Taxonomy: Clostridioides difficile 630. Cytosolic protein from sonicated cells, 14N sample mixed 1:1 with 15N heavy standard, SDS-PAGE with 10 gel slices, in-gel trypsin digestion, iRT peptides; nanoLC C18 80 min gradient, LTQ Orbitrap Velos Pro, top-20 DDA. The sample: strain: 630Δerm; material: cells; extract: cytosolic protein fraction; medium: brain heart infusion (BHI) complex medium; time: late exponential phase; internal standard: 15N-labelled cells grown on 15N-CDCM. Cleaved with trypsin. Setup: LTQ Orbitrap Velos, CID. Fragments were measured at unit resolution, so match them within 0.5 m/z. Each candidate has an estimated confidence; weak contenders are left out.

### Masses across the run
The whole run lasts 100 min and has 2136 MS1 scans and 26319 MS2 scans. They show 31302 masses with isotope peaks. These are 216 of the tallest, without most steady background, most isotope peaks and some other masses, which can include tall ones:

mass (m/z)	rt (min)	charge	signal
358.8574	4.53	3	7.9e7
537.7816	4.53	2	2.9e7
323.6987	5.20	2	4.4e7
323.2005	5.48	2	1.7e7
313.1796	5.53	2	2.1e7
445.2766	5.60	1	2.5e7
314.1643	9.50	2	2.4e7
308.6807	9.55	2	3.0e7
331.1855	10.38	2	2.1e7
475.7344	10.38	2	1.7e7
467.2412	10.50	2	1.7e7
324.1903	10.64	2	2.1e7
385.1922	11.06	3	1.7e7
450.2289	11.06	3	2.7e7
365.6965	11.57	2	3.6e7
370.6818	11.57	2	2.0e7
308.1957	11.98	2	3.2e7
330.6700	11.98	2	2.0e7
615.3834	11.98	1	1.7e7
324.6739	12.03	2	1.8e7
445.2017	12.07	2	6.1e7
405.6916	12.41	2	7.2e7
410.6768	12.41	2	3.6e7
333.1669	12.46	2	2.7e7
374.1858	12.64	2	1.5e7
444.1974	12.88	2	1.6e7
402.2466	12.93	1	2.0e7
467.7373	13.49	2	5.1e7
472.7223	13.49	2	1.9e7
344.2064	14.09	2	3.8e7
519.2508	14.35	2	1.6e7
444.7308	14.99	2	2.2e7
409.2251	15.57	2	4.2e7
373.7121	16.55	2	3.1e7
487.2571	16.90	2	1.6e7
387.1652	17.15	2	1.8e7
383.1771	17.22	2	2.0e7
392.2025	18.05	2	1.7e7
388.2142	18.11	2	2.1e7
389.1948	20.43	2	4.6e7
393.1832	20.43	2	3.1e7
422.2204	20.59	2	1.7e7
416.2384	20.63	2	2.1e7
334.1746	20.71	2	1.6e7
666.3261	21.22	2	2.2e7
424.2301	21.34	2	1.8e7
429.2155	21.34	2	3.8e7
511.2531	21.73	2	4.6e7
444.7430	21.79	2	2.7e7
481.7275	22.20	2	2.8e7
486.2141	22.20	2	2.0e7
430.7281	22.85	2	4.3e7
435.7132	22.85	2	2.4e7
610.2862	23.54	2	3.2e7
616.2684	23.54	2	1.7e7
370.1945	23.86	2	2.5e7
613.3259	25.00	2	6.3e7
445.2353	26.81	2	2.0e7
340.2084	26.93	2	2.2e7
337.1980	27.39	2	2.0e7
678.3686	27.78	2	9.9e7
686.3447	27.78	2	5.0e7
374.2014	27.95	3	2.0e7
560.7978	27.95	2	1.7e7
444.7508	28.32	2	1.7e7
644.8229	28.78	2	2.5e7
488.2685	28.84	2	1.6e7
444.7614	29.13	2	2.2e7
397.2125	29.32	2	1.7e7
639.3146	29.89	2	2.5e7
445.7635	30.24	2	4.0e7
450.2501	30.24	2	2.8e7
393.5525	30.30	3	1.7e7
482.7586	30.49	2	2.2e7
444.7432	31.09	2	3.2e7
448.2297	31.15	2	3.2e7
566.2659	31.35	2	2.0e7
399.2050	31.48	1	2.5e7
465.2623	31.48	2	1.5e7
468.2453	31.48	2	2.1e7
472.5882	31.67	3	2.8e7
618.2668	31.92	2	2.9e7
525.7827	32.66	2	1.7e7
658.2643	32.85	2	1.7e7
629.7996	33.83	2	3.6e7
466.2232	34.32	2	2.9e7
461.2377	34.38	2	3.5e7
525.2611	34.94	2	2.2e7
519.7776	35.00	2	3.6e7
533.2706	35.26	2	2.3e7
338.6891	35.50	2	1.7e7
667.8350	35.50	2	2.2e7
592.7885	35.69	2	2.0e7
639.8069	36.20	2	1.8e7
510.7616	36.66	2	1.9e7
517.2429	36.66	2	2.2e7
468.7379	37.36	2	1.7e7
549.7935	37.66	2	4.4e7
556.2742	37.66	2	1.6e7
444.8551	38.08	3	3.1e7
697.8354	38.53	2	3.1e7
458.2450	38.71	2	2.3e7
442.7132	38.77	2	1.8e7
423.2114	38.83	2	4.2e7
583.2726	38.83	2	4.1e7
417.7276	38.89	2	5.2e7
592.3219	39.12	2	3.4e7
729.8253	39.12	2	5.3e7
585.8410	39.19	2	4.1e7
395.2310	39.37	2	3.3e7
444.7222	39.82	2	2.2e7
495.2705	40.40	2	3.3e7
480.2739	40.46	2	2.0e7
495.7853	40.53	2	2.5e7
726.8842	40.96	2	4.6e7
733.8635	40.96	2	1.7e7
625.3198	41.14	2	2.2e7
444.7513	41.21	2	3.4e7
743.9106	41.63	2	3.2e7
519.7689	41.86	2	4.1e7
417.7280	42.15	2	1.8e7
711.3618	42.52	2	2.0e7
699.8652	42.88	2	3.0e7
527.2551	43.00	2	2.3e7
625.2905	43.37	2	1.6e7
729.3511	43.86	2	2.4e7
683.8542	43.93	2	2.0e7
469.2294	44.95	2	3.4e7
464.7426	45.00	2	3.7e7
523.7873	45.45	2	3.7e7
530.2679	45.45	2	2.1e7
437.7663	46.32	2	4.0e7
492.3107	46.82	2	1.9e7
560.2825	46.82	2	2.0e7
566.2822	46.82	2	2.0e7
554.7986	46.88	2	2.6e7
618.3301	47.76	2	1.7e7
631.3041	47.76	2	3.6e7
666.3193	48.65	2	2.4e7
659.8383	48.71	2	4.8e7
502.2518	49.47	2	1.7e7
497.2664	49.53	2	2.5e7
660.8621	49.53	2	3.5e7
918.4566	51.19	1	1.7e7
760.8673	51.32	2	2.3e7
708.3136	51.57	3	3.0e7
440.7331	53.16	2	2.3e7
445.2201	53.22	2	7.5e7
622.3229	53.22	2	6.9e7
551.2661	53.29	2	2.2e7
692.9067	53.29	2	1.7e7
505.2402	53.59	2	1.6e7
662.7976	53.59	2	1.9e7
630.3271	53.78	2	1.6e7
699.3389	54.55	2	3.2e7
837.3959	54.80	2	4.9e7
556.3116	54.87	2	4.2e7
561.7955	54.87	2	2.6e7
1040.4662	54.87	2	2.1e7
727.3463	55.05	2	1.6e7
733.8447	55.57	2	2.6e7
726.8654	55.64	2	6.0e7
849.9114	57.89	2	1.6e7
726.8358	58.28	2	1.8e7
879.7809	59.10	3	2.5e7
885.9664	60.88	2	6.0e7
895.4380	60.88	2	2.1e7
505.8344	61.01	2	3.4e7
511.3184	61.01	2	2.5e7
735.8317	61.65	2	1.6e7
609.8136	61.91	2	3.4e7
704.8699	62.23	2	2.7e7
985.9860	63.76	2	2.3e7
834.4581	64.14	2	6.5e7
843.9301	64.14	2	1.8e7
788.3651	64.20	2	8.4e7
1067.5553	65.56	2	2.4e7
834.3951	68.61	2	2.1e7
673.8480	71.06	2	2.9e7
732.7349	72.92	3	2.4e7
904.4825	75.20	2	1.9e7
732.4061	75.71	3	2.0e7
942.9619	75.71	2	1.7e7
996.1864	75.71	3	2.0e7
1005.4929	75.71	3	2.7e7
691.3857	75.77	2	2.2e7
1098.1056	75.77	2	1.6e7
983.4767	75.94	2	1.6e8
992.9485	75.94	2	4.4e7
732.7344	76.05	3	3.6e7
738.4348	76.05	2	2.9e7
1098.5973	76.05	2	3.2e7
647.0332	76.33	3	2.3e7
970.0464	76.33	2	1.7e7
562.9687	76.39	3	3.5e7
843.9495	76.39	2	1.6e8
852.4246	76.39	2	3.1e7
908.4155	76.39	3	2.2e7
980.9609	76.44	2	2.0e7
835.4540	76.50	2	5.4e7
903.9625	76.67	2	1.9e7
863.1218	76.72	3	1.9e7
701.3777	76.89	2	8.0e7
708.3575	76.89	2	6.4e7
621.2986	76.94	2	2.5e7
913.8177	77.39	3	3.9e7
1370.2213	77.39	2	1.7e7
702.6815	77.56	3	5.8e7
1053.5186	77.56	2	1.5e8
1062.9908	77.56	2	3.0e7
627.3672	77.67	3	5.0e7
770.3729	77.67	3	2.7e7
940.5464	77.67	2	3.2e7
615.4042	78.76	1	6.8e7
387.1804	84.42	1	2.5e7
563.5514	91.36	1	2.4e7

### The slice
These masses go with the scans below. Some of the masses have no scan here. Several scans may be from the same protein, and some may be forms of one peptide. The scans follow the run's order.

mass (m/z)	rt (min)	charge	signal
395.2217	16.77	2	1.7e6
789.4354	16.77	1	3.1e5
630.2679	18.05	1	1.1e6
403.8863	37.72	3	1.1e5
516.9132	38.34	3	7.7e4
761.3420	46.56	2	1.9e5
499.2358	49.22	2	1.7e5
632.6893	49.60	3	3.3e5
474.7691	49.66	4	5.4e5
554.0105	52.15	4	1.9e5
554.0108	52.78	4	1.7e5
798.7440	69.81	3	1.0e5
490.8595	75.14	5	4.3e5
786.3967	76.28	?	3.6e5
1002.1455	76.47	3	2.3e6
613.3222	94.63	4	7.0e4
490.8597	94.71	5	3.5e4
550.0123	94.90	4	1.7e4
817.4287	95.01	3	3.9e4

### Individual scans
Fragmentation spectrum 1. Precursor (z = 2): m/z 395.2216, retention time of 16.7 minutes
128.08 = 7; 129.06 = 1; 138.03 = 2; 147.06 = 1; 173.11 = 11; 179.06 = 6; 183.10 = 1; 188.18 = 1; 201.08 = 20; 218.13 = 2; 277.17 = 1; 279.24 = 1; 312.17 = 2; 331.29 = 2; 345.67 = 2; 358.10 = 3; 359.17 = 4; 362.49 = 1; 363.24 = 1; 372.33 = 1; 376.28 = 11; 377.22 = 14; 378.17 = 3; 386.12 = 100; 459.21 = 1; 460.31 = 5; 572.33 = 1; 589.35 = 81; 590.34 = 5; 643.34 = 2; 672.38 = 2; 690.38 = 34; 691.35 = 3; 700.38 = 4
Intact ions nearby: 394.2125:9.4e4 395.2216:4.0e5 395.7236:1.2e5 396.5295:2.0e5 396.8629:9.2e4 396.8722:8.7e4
Labelled peaks: 218.13: y2+; 331.29: y3+; 460.31: y4+; 589.35: y5+; 690.38: y6+; 345.67: y6++; 201.08: b2+; 459.21: b4+; 643.34: b6+; 672.38: y6-H2O+; 312.17: b3-H2O+; 173.11: a2+; 386.12: precursor-H2O++; 590.34: y5+ isotope; 691.35: y6+ isotope
Likeliest peptide: VTEEIAK
ID confidence: 0.99
From: Oxidative stress glutamate synthase (CD630_08280, Q18A21)

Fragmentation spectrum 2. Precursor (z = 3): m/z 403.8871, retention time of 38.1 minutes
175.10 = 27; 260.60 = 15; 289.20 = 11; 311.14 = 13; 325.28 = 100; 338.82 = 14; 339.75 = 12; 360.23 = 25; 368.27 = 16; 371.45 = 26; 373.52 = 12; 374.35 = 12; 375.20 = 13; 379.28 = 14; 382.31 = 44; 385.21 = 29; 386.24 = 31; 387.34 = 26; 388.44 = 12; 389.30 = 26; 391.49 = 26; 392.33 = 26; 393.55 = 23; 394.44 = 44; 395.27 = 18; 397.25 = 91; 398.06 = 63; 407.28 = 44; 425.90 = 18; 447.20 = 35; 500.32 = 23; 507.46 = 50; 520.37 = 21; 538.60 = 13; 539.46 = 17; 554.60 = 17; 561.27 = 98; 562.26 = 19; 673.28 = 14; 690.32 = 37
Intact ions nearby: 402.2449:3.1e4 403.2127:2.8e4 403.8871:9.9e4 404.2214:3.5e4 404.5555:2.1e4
Labelled peaks: 175.10: y1+; 289.20: y2+; 360.23: y3+; 447.20: y4+; 561.27: y5+; 690.32: y6+; 407.28: b3+; 520.37: b4+; 325.28: b5++; 382.31: b6++; 425.90: b7++; 673.28: y6-NH3+; 379.28: a3+; 562.26: y5+ isotope
Likeliest peptide: RLHIENSANR
ID confidence: 0.99
From: Oxidative stress glutamate synthase (CD630_08280, Q18A21)

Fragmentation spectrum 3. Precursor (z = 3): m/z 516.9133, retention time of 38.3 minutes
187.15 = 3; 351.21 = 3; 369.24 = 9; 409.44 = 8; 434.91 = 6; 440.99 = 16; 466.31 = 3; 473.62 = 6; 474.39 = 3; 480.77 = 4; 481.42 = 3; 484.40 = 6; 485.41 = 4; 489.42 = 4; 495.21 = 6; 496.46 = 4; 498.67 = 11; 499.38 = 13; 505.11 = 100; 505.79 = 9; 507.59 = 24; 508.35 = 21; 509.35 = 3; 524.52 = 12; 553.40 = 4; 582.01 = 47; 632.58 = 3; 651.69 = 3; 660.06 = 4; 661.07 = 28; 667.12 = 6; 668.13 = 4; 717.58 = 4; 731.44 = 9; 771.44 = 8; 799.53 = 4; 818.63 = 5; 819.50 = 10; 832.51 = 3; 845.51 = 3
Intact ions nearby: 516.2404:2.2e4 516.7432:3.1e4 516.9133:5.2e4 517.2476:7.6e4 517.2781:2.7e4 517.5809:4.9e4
Labelled peaks: 409.44: y7++; 524.52: y9++; 582.01: y10++; 632.58: y11++; 661.07: y12++; 440.99: y12+++; 819.50: b8+; 369.24: b4-H2O+
Likeliest peptide: EVGTDTESFHSALR
ID confidence: 0.99
From: Twitching motility protein PilT (CD630_35050, Q181A4)

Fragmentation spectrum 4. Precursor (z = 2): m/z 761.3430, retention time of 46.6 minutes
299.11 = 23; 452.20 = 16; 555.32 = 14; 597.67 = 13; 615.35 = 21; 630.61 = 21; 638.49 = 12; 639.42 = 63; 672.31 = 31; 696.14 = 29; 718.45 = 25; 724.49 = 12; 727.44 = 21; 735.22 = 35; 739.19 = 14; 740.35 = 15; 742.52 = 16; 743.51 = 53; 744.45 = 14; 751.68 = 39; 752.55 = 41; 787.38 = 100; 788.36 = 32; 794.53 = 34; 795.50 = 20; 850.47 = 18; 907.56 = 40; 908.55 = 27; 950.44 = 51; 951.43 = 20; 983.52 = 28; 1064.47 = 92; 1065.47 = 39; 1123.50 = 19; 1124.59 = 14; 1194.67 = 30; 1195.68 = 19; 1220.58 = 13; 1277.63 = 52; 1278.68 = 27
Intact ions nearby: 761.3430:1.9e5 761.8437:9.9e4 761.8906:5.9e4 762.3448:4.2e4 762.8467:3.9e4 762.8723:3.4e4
Labelled peaks: 452.20: y3+; 615.35: y4+; 672.31: y5+; 787.38: y6+; 950.44: y7+; 1064.47: y8+; 1220.58: y10+; 1277.63: y11+; 639.42: y11++; 696.14: y12++; 850.47: b8+; 907.56: b9+; 555.32: b6-NH3+; 718.45: b7-NH3+; 752.55: precursor-H2O++; 788.36: y6+ isotope; 908.55: b9+ isotope; 951.43: y7+ isotope; 1065.47: y8+ isotope; 1278.68: y11+ isotope
Likeliest peptide: MIGGVNYN[Deamidated]GYYNR
ID confidence: 0.99
From: Twitching motility protein PilT (CD630_35050, Q181A4)

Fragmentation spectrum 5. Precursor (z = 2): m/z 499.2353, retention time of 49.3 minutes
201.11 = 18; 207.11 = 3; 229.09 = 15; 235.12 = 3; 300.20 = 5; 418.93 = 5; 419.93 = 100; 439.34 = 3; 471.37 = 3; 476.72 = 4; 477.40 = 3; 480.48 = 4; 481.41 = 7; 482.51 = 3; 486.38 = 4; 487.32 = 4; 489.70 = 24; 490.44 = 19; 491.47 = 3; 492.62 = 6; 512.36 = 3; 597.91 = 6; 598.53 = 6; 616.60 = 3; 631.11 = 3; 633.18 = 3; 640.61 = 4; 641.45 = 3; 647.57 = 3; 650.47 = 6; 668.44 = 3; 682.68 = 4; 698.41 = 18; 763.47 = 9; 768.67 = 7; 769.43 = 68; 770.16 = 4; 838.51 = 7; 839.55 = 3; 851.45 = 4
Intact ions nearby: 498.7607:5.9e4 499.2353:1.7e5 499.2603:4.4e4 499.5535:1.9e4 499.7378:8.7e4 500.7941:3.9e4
Labelled peaks: 512.36: y4+; 698.41: y6+; 769.43: y7+; 229.09: b2+; 300.20: b3+; 486.38: b5+; 851.45: b8+; 201.11: a2+; 490.44: precursor-H2O++
Likeliest peptide: DIAGESMFK
ID confidence: 0.99
From: Twitching motility protein PilT (CD630_35050, Q181A4)

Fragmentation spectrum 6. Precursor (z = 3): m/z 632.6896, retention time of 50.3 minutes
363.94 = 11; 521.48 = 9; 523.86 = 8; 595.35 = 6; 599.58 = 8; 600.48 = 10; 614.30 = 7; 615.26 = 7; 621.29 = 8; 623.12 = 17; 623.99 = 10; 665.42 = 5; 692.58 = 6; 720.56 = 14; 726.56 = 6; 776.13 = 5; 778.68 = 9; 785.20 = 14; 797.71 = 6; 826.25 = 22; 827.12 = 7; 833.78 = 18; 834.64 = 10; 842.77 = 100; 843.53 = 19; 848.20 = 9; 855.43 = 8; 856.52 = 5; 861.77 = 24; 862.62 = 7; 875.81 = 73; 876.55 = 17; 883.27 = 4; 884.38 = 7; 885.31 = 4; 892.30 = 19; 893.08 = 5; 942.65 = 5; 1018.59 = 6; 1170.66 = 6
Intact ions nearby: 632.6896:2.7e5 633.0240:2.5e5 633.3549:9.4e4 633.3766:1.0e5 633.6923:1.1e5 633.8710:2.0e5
Labelled peaks: 942.65: y9+; 720.56: y13++; 785.20: y14++; 523.86: y14+++; 842.77: y15++; 892.30: y16++; 614.30: b11++; 692.58: b12++; 797.71: b14++; 826.25: b15++; 875.81: b16++; 776.13: y14-H2O++; 363.94: b6++ or y7++; 521.48: y10++ or b9++
Likeliest peptide: LVDELREVSEGRPIGVK
ID confidence: 0.99
From: Oxidative stress glutamate synthase (CD630_08280, Q18A21)

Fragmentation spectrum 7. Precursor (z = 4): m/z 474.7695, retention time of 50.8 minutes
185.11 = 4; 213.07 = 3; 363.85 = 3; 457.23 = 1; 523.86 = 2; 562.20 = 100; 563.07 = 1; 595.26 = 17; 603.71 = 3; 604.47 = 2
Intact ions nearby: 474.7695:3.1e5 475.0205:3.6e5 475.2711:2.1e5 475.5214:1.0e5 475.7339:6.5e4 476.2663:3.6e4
Labelled peaks: 523.86: y14+++; 562.20: y15+++; 595.26: y16+++; 213.07: b2+; 457.23: b4+; 185.11: a2+
Likeliest peptide: LVDELREVSEGRPIGVK
ID confidence: 0.90
From: Oxidative stress glutamate synthase (CD630_08280, Q18A21)

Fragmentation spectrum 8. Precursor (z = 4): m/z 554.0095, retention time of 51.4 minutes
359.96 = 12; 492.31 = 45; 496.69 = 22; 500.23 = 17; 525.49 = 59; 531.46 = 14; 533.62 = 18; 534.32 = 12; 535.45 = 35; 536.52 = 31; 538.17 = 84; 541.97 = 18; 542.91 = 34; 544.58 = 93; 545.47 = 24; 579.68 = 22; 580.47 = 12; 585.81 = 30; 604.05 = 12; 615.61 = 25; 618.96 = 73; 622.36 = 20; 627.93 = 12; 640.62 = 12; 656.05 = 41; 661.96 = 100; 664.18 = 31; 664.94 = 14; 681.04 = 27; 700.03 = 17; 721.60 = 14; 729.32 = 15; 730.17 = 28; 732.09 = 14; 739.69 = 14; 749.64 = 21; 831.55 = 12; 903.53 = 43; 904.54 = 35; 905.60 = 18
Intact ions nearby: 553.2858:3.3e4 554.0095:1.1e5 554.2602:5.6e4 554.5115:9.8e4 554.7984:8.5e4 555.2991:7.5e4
Labelled peaks: 622.36: y6+; 615.61: y11++; 681.04: y12++; 749.64: y13++; 500.23: y13+++; 542.91: y14+++; 585.81: y15+++; 618.96: y16+++; 661.96: y17+++; 359.96: b3+; 732.09: b12++; 531.46: b13+++
Likeliest peptide: DDEVEKHMDIIHEM[Oxidation]AVTGK
ID confidence: 0.85
Not ruled out: DDEVEKHM[Oxidation]DIIHEMAVTGK, 0.15
The peaks do not settle the modification site.
From: Oxidative stress glutamate synthase (CD630_08280, Q18A21)

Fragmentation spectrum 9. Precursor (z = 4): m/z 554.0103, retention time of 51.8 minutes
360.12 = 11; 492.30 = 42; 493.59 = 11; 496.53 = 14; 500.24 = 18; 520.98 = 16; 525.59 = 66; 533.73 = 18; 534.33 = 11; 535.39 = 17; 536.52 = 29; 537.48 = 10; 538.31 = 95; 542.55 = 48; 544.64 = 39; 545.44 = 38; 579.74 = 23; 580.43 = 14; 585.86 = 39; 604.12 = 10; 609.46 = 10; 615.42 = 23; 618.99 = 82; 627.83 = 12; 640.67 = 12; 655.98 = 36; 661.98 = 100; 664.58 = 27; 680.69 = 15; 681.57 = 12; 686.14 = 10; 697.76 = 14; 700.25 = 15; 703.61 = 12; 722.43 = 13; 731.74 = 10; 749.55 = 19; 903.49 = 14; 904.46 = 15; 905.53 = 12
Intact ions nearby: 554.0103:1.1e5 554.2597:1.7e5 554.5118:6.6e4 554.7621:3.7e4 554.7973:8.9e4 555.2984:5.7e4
Same precursor as scan 8 and at about the same time. Shared peaks include that scan's b12++, y11++, y12++, y13++, y13+++, y15+++, y16+++ and y17+++.
Labelled peaks: 615.42: y11++; 680.69: y12++; 749.55: y13++; 500.24: y13+++; 585.86: y15+++; 618.99: y16+++; 661.98: y17+++; 700.25: y18+++; 360.12: b3+; 731.74: b12++
Likeliest peptide: DDEVEKHMDIIHEM[Oxidation]AVTGK
ID confidence: 0.90
Not ruled out: DDEVEKHM[Oxidation]DIIHEMAVTGK, 0.10
The peaks do not settle the modification site.
From: Oxidative stress glutamate synthase (CD630_08280, Q18A21)

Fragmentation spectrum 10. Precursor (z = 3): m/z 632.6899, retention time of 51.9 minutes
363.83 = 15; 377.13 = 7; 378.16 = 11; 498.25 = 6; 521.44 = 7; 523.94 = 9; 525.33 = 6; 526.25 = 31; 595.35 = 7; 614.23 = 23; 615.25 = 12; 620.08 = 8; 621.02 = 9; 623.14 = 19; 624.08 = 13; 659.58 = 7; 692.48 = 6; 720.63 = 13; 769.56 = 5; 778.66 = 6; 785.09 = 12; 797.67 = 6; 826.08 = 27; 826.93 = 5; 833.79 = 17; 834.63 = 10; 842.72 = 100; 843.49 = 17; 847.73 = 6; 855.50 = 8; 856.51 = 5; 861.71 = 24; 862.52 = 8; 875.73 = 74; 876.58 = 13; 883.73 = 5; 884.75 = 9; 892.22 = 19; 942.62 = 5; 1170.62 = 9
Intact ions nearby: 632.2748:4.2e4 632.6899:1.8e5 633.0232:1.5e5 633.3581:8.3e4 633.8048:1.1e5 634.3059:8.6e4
Same precursor as scan 6, but 2 min later. Shared peaks include that scan's b15++, b16++, y9+, y13++, y14++, y14+++, y15++ and y16++.
Labelled peaks: 942.62: y9+; 720.63: y13++; 785.09: y14++; 523.94: y14+++; 842.72: y15++; 892.22: y16++; 595.35: y16+++; 614.23: b11++; 692.48: b12++; 797.67: b14++; 826.08: b15++; 875.73: b16++; 363.83: b6++ or y7++; 855.50: b7+ or y8+; 1170.62: y11+ or b10+
Likeliest peptide: LVDELREVSEGRPIGVK
ID confidence: 0.99
From: Oxidative stress glutamate synthase (CD630_08280, Q18A21)

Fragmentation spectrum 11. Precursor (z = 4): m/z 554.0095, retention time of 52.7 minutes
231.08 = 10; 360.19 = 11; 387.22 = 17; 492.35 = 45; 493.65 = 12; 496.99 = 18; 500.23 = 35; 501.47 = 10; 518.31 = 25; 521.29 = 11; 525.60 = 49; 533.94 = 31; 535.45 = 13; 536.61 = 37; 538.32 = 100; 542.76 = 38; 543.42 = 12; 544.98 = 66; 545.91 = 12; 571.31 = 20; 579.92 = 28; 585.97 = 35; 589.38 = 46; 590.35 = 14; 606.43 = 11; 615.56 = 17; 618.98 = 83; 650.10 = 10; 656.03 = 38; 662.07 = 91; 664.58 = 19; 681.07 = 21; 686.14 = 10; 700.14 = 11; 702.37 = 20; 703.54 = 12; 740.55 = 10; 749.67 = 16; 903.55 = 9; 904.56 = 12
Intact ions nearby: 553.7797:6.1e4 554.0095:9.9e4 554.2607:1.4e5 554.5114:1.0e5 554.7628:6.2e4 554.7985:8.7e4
Same precursor as scan 8. Recurring here: scan 8's y11++, y12++, y13++, y13+++, y14+++, y15+++, y16+++ and y17+++.
Labelled peaks: 615.56: y11++; 681.07: y12++; 749.67: y13++; 500.23: y13+++; 542.76: y14+++; 585.97: y15+++; 618.98: y16+++; 662.07: y17+++; 700.14: y18+++; 231.08: b2+; 360.19: b3+; 387.22: y4-NH3+; 740.55: y13-H2O++
Likeliest peptide: DDEVEKHMDIIHEM[Oxidation]AVTGK
ID confidence: 0.70
Not ruled out: DDEVEKHM[Oxidation]DIIHEMAVTGK, 0.25
The peaks do not settle the modification site.
From: Oxidative stress glutamate synthase (CD630_08280, Q18A21)

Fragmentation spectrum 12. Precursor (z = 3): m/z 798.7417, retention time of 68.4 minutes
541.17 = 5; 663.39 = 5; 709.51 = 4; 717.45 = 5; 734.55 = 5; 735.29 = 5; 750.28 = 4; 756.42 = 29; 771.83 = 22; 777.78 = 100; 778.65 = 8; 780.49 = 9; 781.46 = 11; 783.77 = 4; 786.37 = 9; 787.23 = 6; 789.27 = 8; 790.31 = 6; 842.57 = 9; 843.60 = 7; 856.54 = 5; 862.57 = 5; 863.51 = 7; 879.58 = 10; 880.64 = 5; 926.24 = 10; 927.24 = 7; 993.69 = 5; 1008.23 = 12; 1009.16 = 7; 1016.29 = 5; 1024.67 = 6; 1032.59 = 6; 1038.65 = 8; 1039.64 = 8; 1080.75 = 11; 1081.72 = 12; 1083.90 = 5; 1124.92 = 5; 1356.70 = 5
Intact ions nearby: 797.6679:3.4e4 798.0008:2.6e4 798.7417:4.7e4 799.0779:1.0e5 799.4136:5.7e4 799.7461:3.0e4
Labelled peaks: 709.51: y7+; 856.54: y8+; 993.69: y9+; 1080.75: y10+; 541.17: y10++; 1356.70: y12+; 756.42: y20+++; 842.57: b7+; 1038.65: b9+; 1024.67: b18++
Likeliest peptide: KPM[Oxidation]IIENPVYISHM[Oxidation]SFGALSK
ID confidence: 0.90
From: Oxidative stress glutamate synthase (CD630_08280, Q18A21)

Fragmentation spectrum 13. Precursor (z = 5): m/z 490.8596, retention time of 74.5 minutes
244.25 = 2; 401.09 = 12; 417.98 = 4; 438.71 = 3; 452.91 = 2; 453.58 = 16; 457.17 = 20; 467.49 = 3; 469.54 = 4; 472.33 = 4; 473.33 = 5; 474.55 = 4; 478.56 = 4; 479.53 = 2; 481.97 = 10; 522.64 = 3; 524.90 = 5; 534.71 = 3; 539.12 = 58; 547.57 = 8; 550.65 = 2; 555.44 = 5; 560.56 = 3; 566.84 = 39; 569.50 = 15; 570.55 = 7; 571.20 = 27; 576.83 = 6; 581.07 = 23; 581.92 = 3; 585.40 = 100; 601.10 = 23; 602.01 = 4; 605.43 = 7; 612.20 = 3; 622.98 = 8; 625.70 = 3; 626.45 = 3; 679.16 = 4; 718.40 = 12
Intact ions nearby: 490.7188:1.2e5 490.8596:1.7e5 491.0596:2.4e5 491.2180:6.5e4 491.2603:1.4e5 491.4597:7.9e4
Labelled peaks: 601.10: y11++; 718.40: y21+++; 457.17: b5+; 585.40: b6+; 569.50: b12++; 571.20: y5-H2O+ or y16+++
Likeliest peptide: IGQGTKPGM[Oxidation]GGHLPGEKVTEEIAK
ID confidence: 0.90
From: Oxidative stress glutamate synthase (CD630_08280, Q18A21)

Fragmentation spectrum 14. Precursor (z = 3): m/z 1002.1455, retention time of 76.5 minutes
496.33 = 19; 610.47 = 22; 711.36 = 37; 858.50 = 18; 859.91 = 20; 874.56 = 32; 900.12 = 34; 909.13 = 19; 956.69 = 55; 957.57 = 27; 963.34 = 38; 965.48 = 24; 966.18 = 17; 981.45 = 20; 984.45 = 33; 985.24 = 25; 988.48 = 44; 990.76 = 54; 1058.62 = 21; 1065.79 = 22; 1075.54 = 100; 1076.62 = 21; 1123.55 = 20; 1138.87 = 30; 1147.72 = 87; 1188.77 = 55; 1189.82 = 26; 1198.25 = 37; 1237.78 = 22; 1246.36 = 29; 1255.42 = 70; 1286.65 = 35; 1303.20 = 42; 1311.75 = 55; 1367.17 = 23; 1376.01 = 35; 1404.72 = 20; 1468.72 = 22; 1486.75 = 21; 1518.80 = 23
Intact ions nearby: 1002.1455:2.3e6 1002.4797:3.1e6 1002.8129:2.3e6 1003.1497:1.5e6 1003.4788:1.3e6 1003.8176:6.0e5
Labelled peaks: 496.33: y4+; 610.47: y5+; 711.36: y6+; 874.56: y7+; 988.48: y8+; 1075.54: y9+; 1188.77: y10+; 1404.72: y12+; 1518.80: y13+; 859.91: y15++; 1123.55: b10+; 1286.65: b11+; 1486.75: b13+; 909.13: b16++; 965.48: b17++; 1147.72: b20++; 1198.25: b21++; 1255.42: b22++; 1311.75: b23++; 1376.01: b24++; 963.34: b25+++; 1058.62: y9-NH3+; 1468.72: b13-H2O+; 900.12: b16-H2O++; 956.69: b17-H2O++; 1246.36: b22-H2O++; 1076.62: y9+ isotope; 1189.82: y10+ isotope
Likeliest peptide: DIHDLSVDDLYTVNSEISNYTNIQHV
ID confidence: 0.99
From: Oxidative stress glutamate synthase (CD630_08280, Q18A21)

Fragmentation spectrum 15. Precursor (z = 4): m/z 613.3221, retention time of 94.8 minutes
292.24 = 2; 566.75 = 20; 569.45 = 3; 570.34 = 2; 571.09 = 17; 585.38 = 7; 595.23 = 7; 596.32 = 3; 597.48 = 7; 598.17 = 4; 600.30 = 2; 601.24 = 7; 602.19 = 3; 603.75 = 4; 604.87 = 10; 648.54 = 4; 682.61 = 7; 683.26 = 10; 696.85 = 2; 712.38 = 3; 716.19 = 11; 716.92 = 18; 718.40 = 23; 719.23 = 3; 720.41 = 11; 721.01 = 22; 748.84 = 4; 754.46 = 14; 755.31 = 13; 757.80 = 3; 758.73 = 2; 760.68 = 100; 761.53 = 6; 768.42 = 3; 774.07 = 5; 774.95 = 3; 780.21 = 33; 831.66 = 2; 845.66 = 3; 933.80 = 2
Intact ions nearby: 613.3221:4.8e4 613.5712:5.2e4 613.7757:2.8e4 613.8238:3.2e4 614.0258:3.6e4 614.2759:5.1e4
The same neutral mass as scan 13, at another charge, but 20 min later. Shared peaks include that scan's b6+, b12++ and y21+++.
Labelled peaks: 754.46: y14++; 718.40: y21+++; 760.68: y22+++; 780.21: y23+++; 585.38: b6+; 569.45: b12++; 831.66: b17++; 716.92: y13-H2O++
Likeliest peptide: IGQGTKPGM[Oxidation]GGHLPGEKVTEEIAK
ID confidence: 0.90
From: Oxidative stress glutamate synthase (CD630_08280, Q18A21)

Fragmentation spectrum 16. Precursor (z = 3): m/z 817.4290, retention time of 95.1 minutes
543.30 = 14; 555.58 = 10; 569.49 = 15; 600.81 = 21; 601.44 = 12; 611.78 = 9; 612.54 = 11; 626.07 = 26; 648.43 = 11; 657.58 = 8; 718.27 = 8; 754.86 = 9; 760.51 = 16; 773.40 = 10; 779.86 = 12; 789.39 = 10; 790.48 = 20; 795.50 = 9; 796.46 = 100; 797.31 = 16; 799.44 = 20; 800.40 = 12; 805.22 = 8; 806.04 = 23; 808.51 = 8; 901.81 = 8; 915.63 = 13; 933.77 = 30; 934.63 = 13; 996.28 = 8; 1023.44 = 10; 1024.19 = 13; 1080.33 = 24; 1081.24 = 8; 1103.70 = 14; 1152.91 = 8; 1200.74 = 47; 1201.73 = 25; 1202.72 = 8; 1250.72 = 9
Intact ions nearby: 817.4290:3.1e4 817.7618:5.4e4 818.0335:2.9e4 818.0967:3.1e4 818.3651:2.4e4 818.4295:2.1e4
Labelled peaks: 789.39: y7+; 1103.70: y10+; 1200.74: y11+; 657.58: y12++; 933.77: y18++; 718.27: y21+++; 569.49: b12++; 1250.72: b13+; 626.07: b13++; 996.28: b20++; 1152.91: b23++; 754.86: y14++ or y22-H2O+++; 1201.73: y11+ isotope
Likeliest peptide: IGQGTKPGM[Oxidation]GGHLPGEKVTEEIAK
ID confidence: 0.90
From: Oxidative stress glutamate synthase (CD630_08280, Q18A21)

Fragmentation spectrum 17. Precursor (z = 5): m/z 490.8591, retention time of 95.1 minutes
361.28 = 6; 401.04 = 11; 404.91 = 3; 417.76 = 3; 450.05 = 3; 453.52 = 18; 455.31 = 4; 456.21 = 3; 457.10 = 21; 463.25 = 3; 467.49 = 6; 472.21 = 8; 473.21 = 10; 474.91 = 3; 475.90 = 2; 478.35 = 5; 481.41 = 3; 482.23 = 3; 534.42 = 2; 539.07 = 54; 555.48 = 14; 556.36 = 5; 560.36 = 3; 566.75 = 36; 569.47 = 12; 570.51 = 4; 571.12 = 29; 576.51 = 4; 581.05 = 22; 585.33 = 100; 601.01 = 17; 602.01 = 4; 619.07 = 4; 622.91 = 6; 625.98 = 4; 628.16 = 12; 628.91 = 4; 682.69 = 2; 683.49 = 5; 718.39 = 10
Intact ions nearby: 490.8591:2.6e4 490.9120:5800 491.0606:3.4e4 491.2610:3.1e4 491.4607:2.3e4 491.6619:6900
The same neutral mass as scan 15, in a different charge state and at about the same time. Recurring here: that scan's b6+, b12++ and y21+++.
Labelled peaks: 601.01: y11++; 718.39: y21+++; 457.10: b5+; 585.33: b6+; 472.21: b10++; 569.47: b12++
Likeliest peptide: IGQGTKPGM[Oxidation]GGHLPGEKVTEEIAK
ID confidence: 0.85
From: Oxidative stress glutamate synthase (CD630_08280, Q18A21)

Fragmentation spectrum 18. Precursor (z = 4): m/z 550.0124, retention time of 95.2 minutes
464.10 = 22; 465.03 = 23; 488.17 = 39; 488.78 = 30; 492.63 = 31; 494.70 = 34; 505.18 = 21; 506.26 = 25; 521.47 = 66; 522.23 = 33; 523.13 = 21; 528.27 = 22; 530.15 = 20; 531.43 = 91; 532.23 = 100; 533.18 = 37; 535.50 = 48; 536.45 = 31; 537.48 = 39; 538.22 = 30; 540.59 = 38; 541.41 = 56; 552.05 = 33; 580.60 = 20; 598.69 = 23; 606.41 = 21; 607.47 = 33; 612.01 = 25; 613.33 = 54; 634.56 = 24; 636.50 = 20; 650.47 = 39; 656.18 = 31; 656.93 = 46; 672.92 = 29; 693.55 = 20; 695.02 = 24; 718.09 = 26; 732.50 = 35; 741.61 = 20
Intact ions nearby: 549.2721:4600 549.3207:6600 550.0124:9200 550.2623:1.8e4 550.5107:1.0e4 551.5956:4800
Relative to scan 8, this peptide measures about 15.99 Da lighter. Moved by the same mass, divided by the ion's charge: that scan's y6+ to 606.41, y11++ to 607.47, y12++ to 672.92, y13++ to 741.61.
Labelled peaks: 606.41: y6+; 607.47: y11++; 672.92: y12++; 741.61: y13++
Likeliest peptide: DDEVEKHMDIIHEMAVTGK
ID confidence: 0.99
From: Oxidative stress glutamate synthase (CD630_08280, Q18A21)

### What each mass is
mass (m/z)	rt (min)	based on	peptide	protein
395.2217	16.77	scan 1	VTEEIAK	Oxidative stress glutamate synthase (Q18A21)
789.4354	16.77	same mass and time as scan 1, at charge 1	VTEEIAK	Oxidative stress glutamate synthase (Q18A21)
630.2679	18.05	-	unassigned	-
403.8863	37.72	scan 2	RLHIENSANR	Oxidative stress glutamate synthase (Q18A21)
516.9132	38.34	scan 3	EVGTDTESFHSALR	Twitching motility protein PilT (Q181A4)
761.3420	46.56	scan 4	MIGGVNYN[Deamidated]GYYNR	Twitching motility protein PilT (Q181A4)
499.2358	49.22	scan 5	DIAGESMFK	Twitching motility protein PilT (Q181A4)
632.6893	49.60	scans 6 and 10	LVDELREVSEGRPIGVK	Oxidative stress glutamate synthase (Q18A21)
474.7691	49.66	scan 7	LVDELREVSEGRPIGVK	Oxidative stress glutamate synthase (Q18A21)
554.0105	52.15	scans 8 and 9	DDEVEKHMDIIHEM[Oxidation]AVTGK (site uncertain)	Oxidative stress glutamate synthase (Q18A21)
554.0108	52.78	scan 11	DDEVEKHMDIIHEM[Oxidation]AVTGK (site uncertain)	Oxidative stress glutamate synthase (Q18A21)
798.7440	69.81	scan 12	KPM[Oxidation]IIENPVYISHM[Oxidation]SFGALSK	Oxidative stress glutamate synthase (Q18A21)
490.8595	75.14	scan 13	IGQGTKPGM[Oxidation]GGHLPGEKVTEEIAK	Oxidative stress glutamate synthase (Q18A21)
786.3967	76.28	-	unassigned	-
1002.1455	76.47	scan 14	DIHDLSVDDLYTVNSEISNYTNIQHV	Oxidative stress glutamate synthase (Q18A21)
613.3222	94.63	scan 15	IGQGTKPGM[Oxidation]GGHLPGEKVTEEIAK	Oxidative stress glutamate synthase (Q18A21)
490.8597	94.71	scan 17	IGQGTKPGM[Oxidation]GGHLPGEKVTEEIAK	Oxidative stress glutamate synthase (Q18A21)
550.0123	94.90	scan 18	DDEVEKHMDIIHEMAVTGK	Oxidative stress glutamate synthase (Q18A21)
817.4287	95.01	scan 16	IGQGTKPGM[Oxidation]GGHLPGEKVTEEIAK	Oxidative stress glutamate synthase (Q18A21)

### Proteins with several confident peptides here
- Scans 1, 2, 6, 7, 8, 9, 10, 11, 12, 13, 14, 15, 16, 17 and 18: 7 peptides of Oxidative stress glutamate synthase (CD630_08280, Q18A21). These scans cover residues 84-102, 150-170, 231-254, 282-298, 423-432 and 455-480 of its 480 residues.
- Scans 3, 4 and 5: 3 peptides of Twitching motility protein PilT (CD630_35050, Q181A4). These scans cover residues 53-61, 177-190 and 348-360 of its 360 residues.